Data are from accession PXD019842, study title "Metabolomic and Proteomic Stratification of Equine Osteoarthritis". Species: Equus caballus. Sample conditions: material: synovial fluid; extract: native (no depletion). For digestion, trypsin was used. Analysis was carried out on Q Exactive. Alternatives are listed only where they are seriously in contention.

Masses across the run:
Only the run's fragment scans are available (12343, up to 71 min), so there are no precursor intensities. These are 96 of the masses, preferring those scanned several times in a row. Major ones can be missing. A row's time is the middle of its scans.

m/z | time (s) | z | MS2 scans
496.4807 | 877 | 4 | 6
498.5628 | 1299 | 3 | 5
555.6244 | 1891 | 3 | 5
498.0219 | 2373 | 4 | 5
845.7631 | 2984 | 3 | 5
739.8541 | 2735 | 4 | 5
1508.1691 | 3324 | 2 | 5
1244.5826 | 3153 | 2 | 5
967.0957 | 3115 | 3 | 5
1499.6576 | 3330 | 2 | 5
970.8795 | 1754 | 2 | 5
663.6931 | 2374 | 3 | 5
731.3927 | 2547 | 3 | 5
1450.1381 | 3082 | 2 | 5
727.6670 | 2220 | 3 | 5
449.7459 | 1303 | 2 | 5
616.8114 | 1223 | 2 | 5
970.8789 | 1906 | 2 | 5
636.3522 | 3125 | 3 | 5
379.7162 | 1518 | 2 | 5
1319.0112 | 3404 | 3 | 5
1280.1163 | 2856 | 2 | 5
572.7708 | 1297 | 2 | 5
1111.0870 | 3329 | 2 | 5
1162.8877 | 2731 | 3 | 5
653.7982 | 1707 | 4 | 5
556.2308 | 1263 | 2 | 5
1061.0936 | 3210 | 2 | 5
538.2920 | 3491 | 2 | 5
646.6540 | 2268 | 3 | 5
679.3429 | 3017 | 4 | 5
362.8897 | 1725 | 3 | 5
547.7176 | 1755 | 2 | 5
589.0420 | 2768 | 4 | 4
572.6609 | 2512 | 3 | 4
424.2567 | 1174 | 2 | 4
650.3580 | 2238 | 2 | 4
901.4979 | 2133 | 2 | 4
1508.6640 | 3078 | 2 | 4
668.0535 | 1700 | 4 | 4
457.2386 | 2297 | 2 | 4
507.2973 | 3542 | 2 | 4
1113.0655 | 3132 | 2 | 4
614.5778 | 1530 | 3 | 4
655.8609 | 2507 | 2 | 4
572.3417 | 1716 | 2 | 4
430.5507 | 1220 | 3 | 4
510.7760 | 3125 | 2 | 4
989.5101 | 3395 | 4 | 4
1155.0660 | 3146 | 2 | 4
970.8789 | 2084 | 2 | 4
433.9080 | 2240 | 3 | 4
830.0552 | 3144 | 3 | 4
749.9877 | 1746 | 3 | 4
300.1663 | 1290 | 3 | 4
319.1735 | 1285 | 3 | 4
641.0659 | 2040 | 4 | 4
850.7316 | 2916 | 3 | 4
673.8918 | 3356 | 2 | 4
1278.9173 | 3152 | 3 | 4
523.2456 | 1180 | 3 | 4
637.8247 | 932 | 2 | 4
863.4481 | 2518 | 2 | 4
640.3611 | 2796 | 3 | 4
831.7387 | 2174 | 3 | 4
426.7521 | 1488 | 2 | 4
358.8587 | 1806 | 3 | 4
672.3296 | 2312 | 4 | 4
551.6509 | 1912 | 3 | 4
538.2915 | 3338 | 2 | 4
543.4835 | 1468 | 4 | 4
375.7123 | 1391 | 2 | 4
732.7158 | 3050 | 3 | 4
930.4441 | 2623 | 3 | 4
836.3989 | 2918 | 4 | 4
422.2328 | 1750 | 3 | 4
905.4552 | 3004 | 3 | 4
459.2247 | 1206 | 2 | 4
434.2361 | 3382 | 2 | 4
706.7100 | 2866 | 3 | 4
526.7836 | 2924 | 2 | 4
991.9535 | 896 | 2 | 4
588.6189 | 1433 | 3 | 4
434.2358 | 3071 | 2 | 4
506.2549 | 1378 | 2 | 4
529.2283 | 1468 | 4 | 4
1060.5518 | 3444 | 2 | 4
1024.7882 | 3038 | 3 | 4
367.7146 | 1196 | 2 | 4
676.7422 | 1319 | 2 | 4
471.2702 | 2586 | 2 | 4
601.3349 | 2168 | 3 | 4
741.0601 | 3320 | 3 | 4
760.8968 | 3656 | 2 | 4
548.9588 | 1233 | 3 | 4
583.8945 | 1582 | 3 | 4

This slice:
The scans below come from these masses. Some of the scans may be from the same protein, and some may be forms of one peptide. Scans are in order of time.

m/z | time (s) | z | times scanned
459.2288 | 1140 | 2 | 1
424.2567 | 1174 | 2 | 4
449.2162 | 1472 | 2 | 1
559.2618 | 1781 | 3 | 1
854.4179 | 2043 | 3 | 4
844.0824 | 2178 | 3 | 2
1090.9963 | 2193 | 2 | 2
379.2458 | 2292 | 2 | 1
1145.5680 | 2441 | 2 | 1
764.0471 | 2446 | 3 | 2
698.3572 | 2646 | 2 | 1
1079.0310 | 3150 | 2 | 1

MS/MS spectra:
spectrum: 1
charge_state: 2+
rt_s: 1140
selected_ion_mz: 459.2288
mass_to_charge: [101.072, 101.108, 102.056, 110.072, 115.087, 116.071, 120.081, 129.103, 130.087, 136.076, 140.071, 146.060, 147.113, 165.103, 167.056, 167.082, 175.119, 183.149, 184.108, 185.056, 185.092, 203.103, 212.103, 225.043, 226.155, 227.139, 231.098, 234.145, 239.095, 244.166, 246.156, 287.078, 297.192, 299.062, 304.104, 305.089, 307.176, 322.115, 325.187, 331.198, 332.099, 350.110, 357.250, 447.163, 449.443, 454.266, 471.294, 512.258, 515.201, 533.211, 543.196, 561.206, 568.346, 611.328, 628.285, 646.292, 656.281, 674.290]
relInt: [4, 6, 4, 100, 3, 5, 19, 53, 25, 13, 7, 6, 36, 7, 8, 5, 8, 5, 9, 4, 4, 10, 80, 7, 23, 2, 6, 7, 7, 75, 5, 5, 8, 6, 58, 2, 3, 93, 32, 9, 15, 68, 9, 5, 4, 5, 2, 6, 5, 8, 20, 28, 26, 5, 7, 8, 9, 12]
Assigned peaks:
147.113,y1
244.166,y2
357.250,y3
471.294,y4
568.346,y5
350.110,b3
447.163,b4
561.206,b5
674.290,b6
129.103,y1-H2O
130.087,y1-NH3
226.155,y2-H2O
227.139,y2-NH3
454.266,y4-NH3
332.099,b3-H2O
543.196,b5-H2O
656.281,b6-H2O
185.056,a2
322.115,a3
533.211,a5
646.292,a6
184.108,int. PN-CO
212.103,int. PN
325.187,int. PNL
101.108,imm(K)
110.072,imm(H)
Rank 1: D(-h2o)DHPNLPK (confidence 45%); else DD(-h2o)HPNLPK (confidence 45%)
Source protein: Albumin (ALB, P35747)

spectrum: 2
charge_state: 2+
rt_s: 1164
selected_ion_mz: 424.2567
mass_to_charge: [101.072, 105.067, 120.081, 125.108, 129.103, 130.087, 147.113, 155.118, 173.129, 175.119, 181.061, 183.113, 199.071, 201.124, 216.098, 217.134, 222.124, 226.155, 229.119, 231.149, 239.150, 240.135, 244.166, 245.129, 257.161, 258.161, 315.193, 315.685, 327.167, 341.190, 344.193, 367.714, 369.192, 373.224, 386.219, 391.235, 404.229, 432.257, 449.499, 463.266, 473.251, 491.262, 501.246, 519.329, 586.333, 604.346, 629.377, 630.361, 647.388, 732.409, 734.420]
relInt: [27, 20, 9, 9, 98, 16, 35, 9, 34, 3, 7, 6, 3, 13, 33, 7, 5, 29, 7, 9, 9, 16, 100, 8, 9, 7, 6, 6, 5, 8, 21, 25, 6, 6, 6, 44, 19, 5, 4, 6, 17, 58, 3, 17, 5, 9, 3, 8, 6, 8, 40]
Assigned peaks:
147.113,y1
244.166,y2
391.235,y3
519.329,y4
647.388,y5
734.420,y6
367.714,y6++
201.124,b2
604.346,b5
129.103,y1-H2O
130.087,y1-NH3
226.155,y2-H2O
373.224,y3-H2O
630.361,y5-NH3
315.685,y5-NH3++
183.113,b2-H2O
586.333,b5-H2O
173.129,a2
216.098,int. SQ
217.134,int. FP-CO
245.129,int. FP
257.161,int. QK
344.193,int. SQK
404.229,int. QKF
491.262,int. SQKF
101.072,imm(Q)
120.081,imm(F)
Rank 1: LSQKFPK (confidence 99%)
Source protein: Albumin (ALB, P35747)

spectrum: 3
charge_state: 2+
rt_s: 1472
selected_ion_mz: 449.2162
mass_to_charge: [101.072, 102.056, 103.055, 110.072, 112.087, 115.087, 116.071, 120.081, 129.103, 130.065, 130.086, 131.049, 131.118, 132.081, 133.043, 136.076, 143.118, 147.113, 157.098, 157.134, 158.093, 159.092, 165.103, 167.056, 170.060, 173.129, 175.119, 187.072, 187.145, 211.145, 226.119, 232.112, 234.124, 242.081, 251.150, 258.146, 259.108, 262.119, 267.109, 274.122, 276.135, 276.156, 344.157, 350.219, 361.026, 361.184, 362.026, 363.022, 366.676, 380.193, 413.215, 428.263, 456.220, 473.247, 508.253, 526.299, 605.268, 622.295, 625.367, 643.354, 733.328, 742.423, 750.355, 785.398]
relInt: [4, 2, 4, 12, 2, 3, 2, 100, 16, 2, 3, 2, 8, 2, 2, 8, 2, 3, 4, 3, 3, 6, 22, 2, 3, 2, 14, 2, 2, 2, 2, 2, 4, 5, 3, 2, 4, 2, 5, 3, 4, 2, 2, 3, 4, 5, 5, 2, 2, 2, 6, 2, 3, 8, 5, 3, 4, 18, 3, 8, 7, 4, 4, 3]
Assigned peaks:
175.119,y1
361.184,y3
508.253,y4
622.295,y5
750.355,y6
276.135,b2
158.093,y1-NH3
344.157,y3-NH3
605.268,y5-NH3
733.328,y6-NH3
366.676,y6-H2O++
259.108,b2-NH3
187.072,int. GE
234.124,int. NF-CO
262.119,int. NF
101.072,imm(Q)
102.056,imm(E)
112.087,imm(R-NH3)
120.081,imm(F)
Rank 1: FQNFGER (confidence 99%)
Source protein: Albumin (ALB, P35747)

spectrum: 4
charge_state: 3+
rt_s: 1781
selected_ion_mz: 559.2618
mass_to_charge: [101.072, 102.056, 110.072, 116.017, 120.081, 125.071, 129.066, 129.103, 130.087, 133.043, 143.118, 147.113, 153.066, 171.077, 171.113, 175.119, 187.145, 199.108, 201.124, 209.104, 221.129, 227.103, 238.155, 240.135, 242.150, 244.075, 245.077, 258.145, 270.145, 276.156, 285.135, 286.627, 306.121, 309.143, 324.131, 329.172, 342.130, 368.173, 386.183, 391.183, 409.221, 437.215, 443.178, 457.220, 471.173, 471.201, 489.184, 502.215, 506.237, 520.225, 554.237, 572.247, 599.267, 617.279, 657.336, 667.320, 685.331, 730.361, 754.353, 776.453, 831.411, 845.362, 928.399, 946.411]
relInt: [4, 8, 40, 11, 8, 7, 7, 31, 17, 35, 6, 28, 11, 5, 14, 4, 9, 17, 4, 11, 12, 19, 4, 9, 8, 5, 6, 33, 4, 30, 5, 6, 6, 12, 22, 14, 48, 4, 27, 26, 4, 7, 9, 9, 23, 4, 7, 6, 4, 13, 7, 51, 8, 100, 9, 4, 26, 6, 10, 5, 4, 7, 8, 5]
Assigned peaks:
147.113,y1
276.156,y2
391.183,y3
520.225,y4
617.279,y5
309.143,y5++
730.361,y6
831.411,y7
386.183,b3
457.220,b4
572.247,b5
286.627,b5++
685.331,b6
845.362,b7
946.411,b8
129.103,y1-H2O
130.087,y1-NH3
258.145,y2-H2O
502.215,y4-H2O
599.267,y5-H2O
368.173,b3-H2O
554.237,b5-H2O
667.320,b6-H2O
928.399,b8-H2O
221.129,a2
657.336,a6
199.108,int. PE-CO
209.104,int. HA
227.103,int. PE
245.077,int. ED
285.135,int. FH
324.131,int. HAD
342.130,int. PED
437.215,int. HADI
471.173,int. PEDE
471.201,int. FHAD
102.056,imm(E)
110.072,imm(H)
120.081,imm(F)
133.043,imm(C(cam))
Rank 1: TFHADIC(cam)TLPEDEK (confidence 99%)
Source protein: Albumin (ALB, P35747)

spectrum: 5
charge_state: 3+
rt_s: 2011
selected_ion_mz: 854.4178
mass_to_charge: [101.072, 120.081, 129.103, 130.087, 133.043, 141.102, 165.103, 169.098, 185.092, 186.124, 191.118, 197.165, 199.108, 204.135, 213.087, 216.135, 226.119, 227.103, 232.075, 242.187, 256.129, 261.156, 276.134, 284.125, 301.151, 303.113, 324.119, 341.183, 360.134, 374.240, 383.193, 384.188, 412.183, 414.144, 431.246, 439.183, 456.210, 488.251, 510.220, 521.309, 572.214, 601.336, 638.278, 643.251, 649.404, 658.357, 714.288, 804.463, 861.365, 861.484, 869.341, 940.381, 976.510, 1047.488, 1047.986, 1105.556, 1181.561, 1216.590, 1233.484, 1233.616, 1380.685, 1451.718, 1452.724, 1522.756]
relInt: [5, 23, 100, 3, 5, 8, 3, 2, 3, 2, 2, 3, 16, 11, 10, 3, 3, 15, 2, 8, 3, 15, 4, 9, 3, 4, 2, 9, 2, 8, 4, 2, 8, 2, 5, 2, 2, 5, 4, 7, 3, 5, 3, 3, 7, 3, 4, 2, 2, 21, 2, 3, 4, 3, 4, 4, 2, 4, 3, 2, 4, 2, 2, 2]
Assigned peaks: none made
Rank 1: no reliable match

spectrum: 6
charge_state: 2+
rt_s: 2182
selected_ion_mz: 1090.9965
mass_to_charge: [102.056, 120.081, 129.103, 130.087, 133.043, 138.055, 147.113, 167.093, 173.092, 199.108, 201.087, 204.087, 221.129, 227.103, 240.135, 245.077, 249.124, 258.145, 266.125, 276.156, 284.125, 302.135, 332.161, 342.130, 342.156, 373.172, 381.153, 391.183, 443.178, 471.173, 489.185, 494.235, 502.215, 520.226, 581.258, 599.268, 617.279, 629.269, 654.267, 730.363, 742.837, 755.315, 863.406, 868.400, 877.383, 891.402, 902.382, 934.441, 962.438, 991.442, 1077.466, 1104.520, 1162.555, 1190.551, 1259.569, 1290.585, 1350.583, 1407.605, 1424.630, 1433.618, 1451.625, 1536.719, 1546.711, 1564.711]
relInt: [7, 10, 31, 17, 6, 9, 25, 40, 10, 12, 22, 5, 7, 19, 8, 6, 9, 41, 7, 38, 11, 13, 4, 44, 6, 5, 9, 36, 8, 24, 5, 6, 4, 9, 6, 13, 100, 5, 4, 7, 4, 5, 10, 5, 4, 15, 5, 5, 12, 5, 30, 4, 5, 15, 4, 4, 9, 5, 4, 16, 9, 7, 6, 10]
Compared with scan 4, the neutral mass is about 505.21 Da heavier. Shared peaks include scan 4's y1, y2, y3, y4, y5 and y6. Shifted by that mass: that scan's b3 to 891.402 (b7 here), b4 to 962.438 (b8 here), b5 to 1077.466 (b9 here), b6 to 1190.551 (b10 here), b7 to 1350.583 (b11 here).
Assigned peaks:
147.113,y1
276.156,y2
391.183,y3
520.226,y4
617.279,y5
730.363,y6
991.442,y8
1104.520,y9
1290.585,y11
742.837,y12++
201.087,b2
302.135,b3
891.402,b7
962.438,b8
1077.466,b9
1190.551,b10
1350.583,b11
1451.625,b12
1564.711,b13
129.103,y1-H2O
130.087,y1-NH3
258.145,y2-H2O
373.172,y3-H2O
502.215,y4-H2O
599.268,y5-H2O
284.125,b3-H2O
1433.618,b12-H2O
1546.711,b13-H2O
173.092,a2
863.406,a7
934.441,a8
1162.555,a10
1536.719,a13
199.108,int. PE-CO
221.129,int. TF-CO
227.103,int. PE
245.077,int. ED
249.124,int. TF
266.125,int. H(cam)A
342.130,int. PED
342.156,int. FH(cam)
381.153,int. H(cam)AD
471.173,int. PEDE
494.235,int. H(cam)ADI
102.056,imm(E)
120.081,imm(F)
133.043,imm(C(cam))
Rank 1: AETFTFH(cam)ADIC(cam)TLPEDEK (confidence 90%)
Source protein: Albumin (ALB, P35747)

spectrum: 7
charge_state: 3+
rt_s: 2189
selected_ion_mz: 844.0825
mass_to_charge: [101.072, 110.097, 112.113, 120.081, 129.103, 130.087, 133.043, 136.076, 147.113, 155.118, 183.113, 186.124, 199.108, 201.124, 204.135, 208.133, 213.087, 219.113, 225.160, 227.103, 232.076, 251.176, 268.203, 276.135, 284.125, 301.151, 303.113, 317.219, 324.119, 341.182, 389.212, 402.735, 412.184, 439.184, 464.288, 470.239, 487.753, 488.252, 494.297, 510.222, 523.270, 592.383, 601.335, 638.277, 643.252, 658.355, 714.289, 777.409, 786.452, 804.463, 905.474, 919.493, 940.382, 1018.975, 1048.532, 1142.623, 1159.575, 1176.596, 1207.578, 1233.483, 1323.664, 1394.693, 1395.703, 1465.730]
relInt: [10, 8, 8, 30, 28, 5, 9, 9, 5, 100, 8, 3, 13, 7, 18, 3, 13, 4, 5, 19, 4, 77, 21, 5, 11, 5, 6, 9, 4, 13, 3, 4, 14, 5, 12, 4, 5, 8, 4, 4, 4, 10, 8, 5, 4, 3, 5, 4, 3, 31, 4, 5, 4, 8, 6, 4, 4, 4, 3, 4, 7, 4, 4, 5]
Assigned peaks:
147.113,y1
204.135,y2
317.219,y3
464.288,y4
592.383,y5
804.463,y7
402.735,y7++
919.493,y8
1048.532,y9
1176.596,y10
1323.664,y11
1394.693,y12
1465.730,y13
1018.975,y18++
268.203,b2
494.297,b4
777.409,b7
389.212,b7++
905.474,b8
1207.578,b11
129.103,y1-H2O
130.087,y1-NH3
186.124,y2-H2O
786.452,y7-H2O
1159.575,y10-NH3
251.176,b2-NH3
112.113,a1
199.108,int. PE-CO
213.087,int. PD
219.113,int. AF
227.103,int. PE
232.076,int. C(cam)A
276.135,int. FQ
284.125,int. PDA
303.113,int. C(cam)AA
341.182,int. PDK
412.184,int. PDAQ
439.184,int. PEPD
488.252,int. PDKF
510.222,int. PEPDA
601.335,int. PDKFL
638.277,int. PEPDAQ
643.252,int. PDAQC(cam)A
658.355,int. PDKFLG
101.072,imm(Q)
120.081,imm(F)
133.043,imm(C(cam))
1395.703,y12 iso1
Rank 1: (+26)-LKPEPDAQC(cam)AAFQEDPDKFLGK (confidence 85%)
Source protein: Albumin (ALB, P35747)

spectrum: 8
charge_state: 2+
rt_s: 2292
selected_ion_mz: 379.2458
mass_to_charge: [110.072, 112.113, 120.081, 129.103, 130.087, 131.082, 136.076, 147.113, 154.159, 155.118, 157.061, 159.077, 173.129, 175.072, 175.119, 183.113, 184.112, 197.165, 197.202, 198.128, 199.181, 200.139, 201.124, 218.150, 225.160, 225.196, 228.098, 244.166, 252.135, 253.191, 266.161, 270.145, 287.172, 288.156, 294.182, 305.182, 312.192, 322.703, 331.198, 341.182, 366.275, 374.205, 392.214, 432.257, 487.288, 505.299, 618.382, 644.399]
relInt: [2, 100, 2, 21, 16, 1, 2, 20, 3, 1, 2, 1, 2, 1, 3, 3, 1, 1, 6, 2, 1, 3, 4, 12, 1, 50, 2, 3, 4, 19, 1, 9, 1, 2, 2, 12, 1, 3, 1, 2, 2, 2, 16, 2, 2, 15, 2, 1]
Assigned peaks:
147.113,y1
218.150,y2
305.182,y3
392.214,y4
505.299,y5
618.382,y6
253.191,b2
366.275,b3
129.103,y1-H2O
130.087,y1-NH3
200.139,y2-H2O
201.124,y2-NH3
287.172,y3-H2O
288.156,y3-NH3
374.205,y4-H2O
487.288,y5-H2O
112.113,a1
225.196,a2
131.082,int. SA-CO
157.061,int. SS-H2O
159.077,int. SA
175.072,int. SS
Rank 1: (+26)-ILLSSAK (confidence 85%)
Source protein: Albumin (ALB, P35747)

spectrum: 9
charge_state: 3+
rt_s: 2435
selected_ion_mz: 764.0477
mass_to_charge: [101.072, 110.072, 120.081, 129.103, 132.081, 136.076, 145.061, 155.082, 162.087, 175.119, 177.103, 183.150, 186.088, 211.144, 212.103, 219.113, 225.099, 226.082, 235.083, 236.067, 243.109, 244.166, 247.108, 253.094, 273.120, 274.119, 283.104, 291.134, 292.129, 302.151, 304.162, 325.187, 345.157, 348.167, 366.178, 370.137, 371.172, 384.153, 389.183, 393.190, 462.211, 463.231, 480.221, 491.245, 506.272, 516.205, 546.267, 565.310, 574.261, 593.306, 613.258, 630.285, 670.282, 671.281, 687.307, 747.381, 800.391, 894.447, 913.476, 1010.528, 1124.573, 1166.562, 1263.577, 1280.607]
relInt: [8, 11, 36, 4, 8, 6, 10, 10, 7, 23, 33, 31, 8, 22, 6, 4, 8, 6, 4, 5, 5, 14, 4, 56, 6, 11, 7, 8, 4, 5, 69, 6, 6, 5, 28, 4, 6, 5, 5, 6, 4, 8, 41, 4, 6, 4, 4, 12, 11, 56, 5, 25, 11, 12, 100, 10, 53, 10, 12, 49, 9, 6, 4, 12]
Assigned peaks:
175.119,y1
304.162,y2
630.285,y5
687.307,y6
800.391,y7
913.476,y8
1010.528,y9
1124.573,y10
253.094,b2
366.178,b3
480.221,b4
593.306,b5
747.381,b7
894.447,b8
491.245,b9++
1166.562,b11
1280.607,b12
516.205,y4-NH3
613.258,y5-NH3
670.282,y6-NH3
235.083,b2-H2O
348.167,b3-H2O
462.211,b4-H2O
1263.577,b12-NH3
225.099,a2
565.310,a5
145.061,int. SG
155.082,int. PG
183.150,int. LP-CO
186.088,int. GQ
211.144,int. LP
212.103,int. NP
243.109,int. QN
273.120,int. SGQ
274.119,int. GFS-H2O
292.129,int. GFS
302.151,int. PGF
325.187,int. NLP
384.153,int. GPND
389.183,int. PGFS
574.261,int. PGFSGQ
101.072,imm(Q)
110.072,imm(H)
120.081,imm(F)
Rank 1: DHINLPGFSGQNPLIGPNDER (confidence 99%)
Source protein: Purine nucleoside phosphorylase (LOC100072592, F7AZD1)

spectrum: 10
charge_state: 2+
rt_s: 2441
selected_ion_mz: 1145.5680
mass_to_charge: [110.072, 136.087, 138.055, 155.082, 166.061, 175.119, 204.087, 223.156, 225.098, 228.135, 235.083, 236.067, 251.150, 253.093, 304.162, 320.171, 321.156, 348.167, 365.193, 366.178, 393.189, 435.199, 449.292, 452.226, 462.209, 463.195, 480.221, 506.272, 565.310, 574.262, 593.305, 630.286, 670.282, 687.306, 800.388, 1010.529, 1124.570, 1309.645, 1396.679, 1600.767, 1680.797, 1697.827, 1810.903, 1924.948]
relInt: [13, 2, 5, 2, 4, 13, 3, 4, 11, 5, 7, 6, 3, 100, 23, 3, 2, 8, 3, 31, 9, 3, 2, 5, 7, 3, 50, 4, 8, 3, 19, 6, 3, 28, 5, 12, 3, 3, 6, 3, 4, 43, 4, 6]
The same neutral mass as scan 9, at another charge and at about the same time. Shared peaks include that scan's b5, y1, y2, y5, y6, y7, y9 and y10.
Assigned peaks:
175.119,y1
304.162,y2
630.286,y5
687.306,y6
800.388,y7
1010.529,y9
1124.570,y10
1309.645,y12
1396.679,y13
1600.767,y15
1697.827,y16
1810.903,y17
1924.948,y18
253.093,b2
366.178,b3
480.221,b4
593.305,b5
670.282,y6-NH3
1680.797,y16-NH3
235.083,b2-H2O
348.167,b3-H2O
462.209,b4-H2O
463.195,b4-NH3
225.098,a2
452.226,a4
565.310,a5
155.082,int. PG
223.156,int. HI-CO
228.135,int. IN
251.150,int. HI
365.193,int. HIN
574.262,int. PGFSGQ
110.072,imm(H)
Rank 1: DHINLPGFSGQNPLIGPNDER (confidence 99%)
Source protein: Purine nucleoside phosphorylase (LOC100072592, F7AZD1)

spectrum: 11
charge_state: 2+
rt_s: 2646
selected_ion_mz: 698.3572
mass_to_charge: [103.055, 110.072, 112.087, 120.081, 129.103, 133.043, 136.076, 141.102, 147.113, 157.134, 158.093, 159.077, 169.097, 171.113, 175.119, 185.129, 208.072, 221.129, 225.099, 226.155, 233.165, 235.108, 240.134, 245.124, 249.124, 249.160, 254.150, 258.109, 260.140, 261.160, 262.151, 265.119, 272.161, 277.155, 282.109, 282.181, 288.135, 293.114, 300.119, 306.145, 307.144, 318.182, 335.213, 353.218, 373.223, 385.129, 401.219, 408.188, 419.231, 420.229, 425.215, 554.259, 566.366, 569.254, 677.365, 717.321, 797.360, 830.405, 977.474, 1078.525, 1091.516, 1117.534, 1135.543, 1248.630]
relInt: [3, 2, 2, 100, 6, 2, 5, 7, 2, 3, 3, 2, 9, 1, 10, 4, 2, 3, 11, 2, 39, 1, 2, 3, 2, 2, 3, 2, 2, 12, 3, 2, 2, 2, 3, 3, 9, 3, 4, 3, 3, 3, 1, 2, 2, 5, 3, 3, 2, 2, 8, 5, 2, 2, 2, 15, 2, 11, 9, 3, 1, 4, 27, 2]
Assigned peaks:
175.119,y1
262.151,y2
425.215,y3
554.259,y4
717.321,y5
830.405,y6
977.474,y7
1078.525,y8
1135.543,y9
1248.630,y10
261.160,b2
318.182,b3
419.231,b4
158.093,y1-NH3
245.124,y2-NH3
408.188,y3-NH3
1117.534,y9-H2O
401.219,b4-H2O
233.165,a2
159.077,int. GT
171.113,int. LG
221.129,int. TF-CO
249.124,int. TF
249.160,int. LY-CO
254.150,int. LGT-H2O
265.119,int. YE-CO
272.161,int. LGT
277.155,int. LY
288.135,int. GTF-H2O
293.114,int. YE
306.145,int. GTF
112.087,imm(R-NH3)
120.081,imm(F)
136.076,imm(Y)
Rank 1: FLGTFLYEYSR (confidence 90%)
Source protein: Albumin (ALB, P35747)

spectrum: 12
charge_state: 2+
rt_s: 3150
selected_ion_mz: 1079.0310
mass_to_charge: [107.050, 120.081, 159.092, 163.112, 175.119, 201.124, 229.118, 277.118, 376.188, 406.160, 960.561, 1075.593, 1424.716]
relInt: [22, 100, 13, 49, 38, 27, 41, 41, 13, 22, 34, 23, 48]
Assigned peaks:
175.119,y1
960.561,y8
1075.593,y9
1424.716,y12
229.118,b2
376.188,b3
201.124,a2
277.118,int. FE
406.160,int. FEE
120.081,imm(F)
Rank 1: DLFEEVGEYDFQNALIVR (confidence 90%)
Source protein: Albumin (ALB, P35747)

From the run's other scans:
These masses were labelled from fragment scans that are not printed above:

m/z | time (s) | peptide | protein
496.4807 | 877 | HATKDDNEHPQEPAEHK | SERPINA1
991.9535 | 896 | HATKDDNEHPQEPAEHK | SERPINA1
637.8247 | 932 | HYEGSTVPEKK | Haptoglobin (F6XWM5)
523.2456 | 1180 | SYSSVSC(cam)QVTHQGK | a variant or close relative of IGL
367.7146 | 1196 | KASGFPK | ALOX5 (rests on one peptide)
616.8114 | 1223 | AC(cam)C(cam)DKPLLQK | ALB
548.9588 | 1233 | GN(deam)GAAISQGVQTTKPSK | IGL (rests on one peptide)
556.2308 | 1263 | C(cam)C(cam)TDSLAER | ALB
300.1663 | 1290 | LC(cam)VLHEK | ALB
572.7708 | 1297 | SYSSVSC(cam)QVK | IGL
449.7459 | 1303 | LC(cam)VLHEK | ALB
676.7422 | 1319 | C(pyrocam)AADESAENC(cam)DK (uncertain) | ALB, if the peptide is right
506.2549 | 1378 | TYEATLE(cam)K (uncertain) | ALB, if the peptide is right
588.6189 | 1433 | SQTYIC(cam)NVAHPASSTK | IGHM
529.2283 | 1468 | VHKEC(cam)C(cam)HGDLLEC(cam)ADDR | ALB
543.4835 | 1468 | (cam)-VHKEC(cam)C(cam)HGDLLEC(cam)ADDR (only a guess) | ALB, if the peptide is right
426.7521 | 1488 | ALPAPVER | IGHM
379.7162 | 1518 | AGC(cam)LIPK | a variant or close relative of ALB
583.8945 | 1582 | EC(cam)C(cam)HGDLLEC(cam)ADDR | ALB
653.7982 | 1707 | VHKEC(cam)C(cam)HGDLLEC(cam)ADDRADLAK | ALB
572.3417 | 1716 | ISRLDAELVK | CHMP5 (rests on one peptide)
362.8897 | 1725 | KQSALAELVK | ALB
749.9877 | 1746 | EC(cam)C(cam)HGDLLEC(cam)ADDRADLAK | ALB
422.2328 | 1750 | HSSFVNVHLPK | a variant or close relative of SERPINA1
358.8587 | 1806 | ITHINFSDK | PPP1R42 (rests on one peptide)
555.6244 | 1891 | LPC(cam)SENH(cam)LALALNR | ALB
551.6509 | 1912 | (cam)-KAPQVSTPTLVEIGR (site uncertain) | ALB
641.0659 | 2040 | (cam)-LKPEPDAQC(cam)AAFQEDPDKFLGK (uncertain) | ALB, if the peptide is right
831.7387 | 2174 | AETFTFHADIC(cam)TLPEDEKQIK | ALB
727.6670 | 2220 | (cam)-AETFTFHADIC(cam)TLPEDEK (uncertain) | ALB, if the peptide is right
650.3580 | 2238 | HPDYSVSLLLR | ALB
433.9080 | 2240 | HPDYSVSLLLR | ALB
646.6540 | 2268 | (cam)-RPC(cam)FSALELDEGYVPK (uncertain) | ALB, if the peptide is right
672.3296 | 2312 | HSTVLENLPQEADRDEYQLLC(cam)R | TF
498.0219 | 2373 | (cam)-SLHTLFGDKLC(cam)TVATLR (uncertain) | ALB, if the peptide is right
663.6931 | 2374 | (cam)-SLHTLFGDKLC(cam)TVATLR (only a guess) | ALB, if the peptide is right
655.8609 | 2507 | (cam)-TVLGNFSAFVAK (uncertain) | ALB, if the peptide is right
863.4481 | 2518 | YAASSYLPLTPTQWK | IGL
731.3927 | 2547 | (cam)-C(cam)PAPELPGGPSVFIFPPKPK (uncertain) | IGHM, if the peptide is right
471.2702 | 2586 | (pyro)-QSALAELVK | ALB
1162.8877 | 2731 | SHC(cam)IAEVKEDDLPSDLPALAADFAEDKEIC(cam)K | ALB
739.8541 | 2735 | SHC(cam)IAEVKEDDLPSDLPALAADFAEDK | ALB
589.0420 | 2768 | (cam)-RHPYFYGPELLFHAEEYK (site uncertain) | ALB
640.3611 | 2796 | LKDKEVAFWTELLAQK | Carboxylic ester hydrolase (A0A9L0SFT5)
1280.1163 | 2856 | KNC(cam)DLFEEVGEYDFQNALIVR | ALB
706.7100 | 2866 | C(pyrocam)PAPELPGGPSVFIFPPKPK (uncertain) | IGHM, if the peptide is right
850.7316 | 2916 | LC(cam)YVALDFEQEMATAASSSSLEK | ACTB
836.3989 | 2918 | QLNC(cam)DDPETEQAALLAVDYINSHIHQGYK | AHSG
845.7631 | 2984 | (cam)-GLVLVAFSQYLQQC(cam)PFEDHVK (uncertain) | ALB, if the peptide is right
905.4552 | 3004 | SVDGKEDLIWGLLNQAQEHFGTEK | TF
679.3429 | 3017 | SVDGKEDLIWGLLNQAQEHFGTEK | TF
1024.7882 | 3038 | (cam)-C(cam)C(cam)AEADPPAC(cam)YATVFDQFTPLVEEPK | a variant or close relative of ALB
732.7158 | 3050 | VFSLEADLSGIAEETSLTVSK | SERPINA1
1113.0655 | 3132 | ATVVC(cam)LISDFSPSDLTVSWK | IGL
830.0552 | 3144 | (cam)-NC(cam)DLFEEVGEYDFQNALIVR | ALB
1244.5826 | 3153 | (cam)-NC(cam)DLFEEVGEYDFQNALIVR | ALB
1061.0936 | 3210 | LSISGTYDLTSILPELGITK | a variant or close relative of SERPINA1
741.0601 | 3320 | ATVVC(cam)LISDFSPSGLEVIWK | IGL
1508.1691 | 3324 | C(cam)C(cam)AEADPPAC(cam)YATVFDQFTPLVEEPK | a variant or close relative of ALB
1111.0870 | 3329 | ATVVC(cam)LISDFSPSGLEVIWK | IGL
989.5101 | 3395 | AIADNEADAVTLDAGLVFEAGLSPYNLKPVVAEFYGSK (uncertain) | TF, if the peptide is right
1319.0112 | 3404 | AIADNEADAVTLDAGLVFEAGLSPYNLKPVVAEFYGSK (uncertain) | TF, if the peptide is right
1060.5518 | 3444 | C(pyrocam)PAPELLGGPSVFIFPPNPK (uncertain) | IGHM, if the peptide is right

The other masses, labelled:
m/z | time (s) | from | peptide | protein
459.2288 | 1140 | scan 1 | D(-h2o)DHPNLPK (site uncertain) | ALB
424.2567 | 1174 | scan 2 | LSQKFPK | ALB
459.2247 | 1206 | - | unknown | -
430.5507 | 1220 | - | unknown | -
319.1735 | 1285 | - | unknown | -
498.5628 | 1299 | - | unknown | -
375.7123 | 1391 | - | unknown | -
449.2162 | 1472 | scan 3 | FQNFGER | ALB
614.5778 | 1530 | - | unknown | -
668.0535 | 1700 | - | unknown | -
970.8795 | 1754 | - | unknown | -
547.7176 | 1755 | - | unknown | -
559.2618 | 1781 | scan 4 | TFHADIC(cam)TLPEDEK | ALB
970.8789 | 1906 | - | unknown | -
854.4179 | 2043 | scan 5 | unknown | -
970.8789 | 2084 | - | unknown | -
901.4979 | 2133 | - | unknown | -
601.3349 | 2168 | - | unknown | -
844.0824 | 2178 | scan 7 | (+26)-LKPEPDAQC(cam)AAFQEDPDKFLGK | ALB
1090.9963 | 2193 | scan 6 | AETFTFH(cam)ADIC(cam)TLPEDEK | ALB
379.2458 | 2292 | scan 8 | (+26)-ILLSSAK | ALB
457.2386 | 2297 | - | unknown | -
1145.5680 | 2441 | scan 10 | DHINLPGFSGQNPLIGPNDER | Purine nucleoside phosphorylase (F7AZD1)
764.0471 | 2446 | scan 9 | DHINLPGFSGQNPLIGPNDER | Purine nucleoside phosphorylase (F7AZD1)
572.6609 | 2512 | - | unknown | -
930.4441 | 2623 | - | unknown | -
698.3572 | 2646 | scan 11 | FLGTFLYEYSR | ALB
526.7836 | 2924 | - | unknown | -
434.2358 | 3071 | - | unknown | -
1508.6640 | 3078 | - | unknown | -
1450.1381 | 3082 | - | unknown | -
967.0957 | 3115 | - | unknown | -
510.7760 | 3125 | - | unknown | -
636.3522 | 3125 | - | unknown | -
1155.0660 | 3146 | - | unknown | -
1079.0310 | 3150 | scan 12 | DLFEEVGEYDFQNALIVR | ALB
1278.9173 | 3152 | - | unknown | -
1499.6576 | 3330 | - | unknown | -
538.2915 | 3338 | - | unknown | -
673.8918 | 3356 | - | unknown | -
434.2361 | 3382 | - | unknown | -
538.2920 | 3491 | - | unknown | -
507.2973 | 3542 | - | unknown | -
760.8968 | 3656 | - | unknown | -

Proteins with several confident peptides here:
- Scans 1, 2, 3, 4, 6, 7, 8, 11 and 12: 9 peptides of Albumin (ALB, P35747). These scans cover residues 131-160, 212-218, 226-232, 242-248, 349-359, 416-433 and 527-544 of its 607 residues.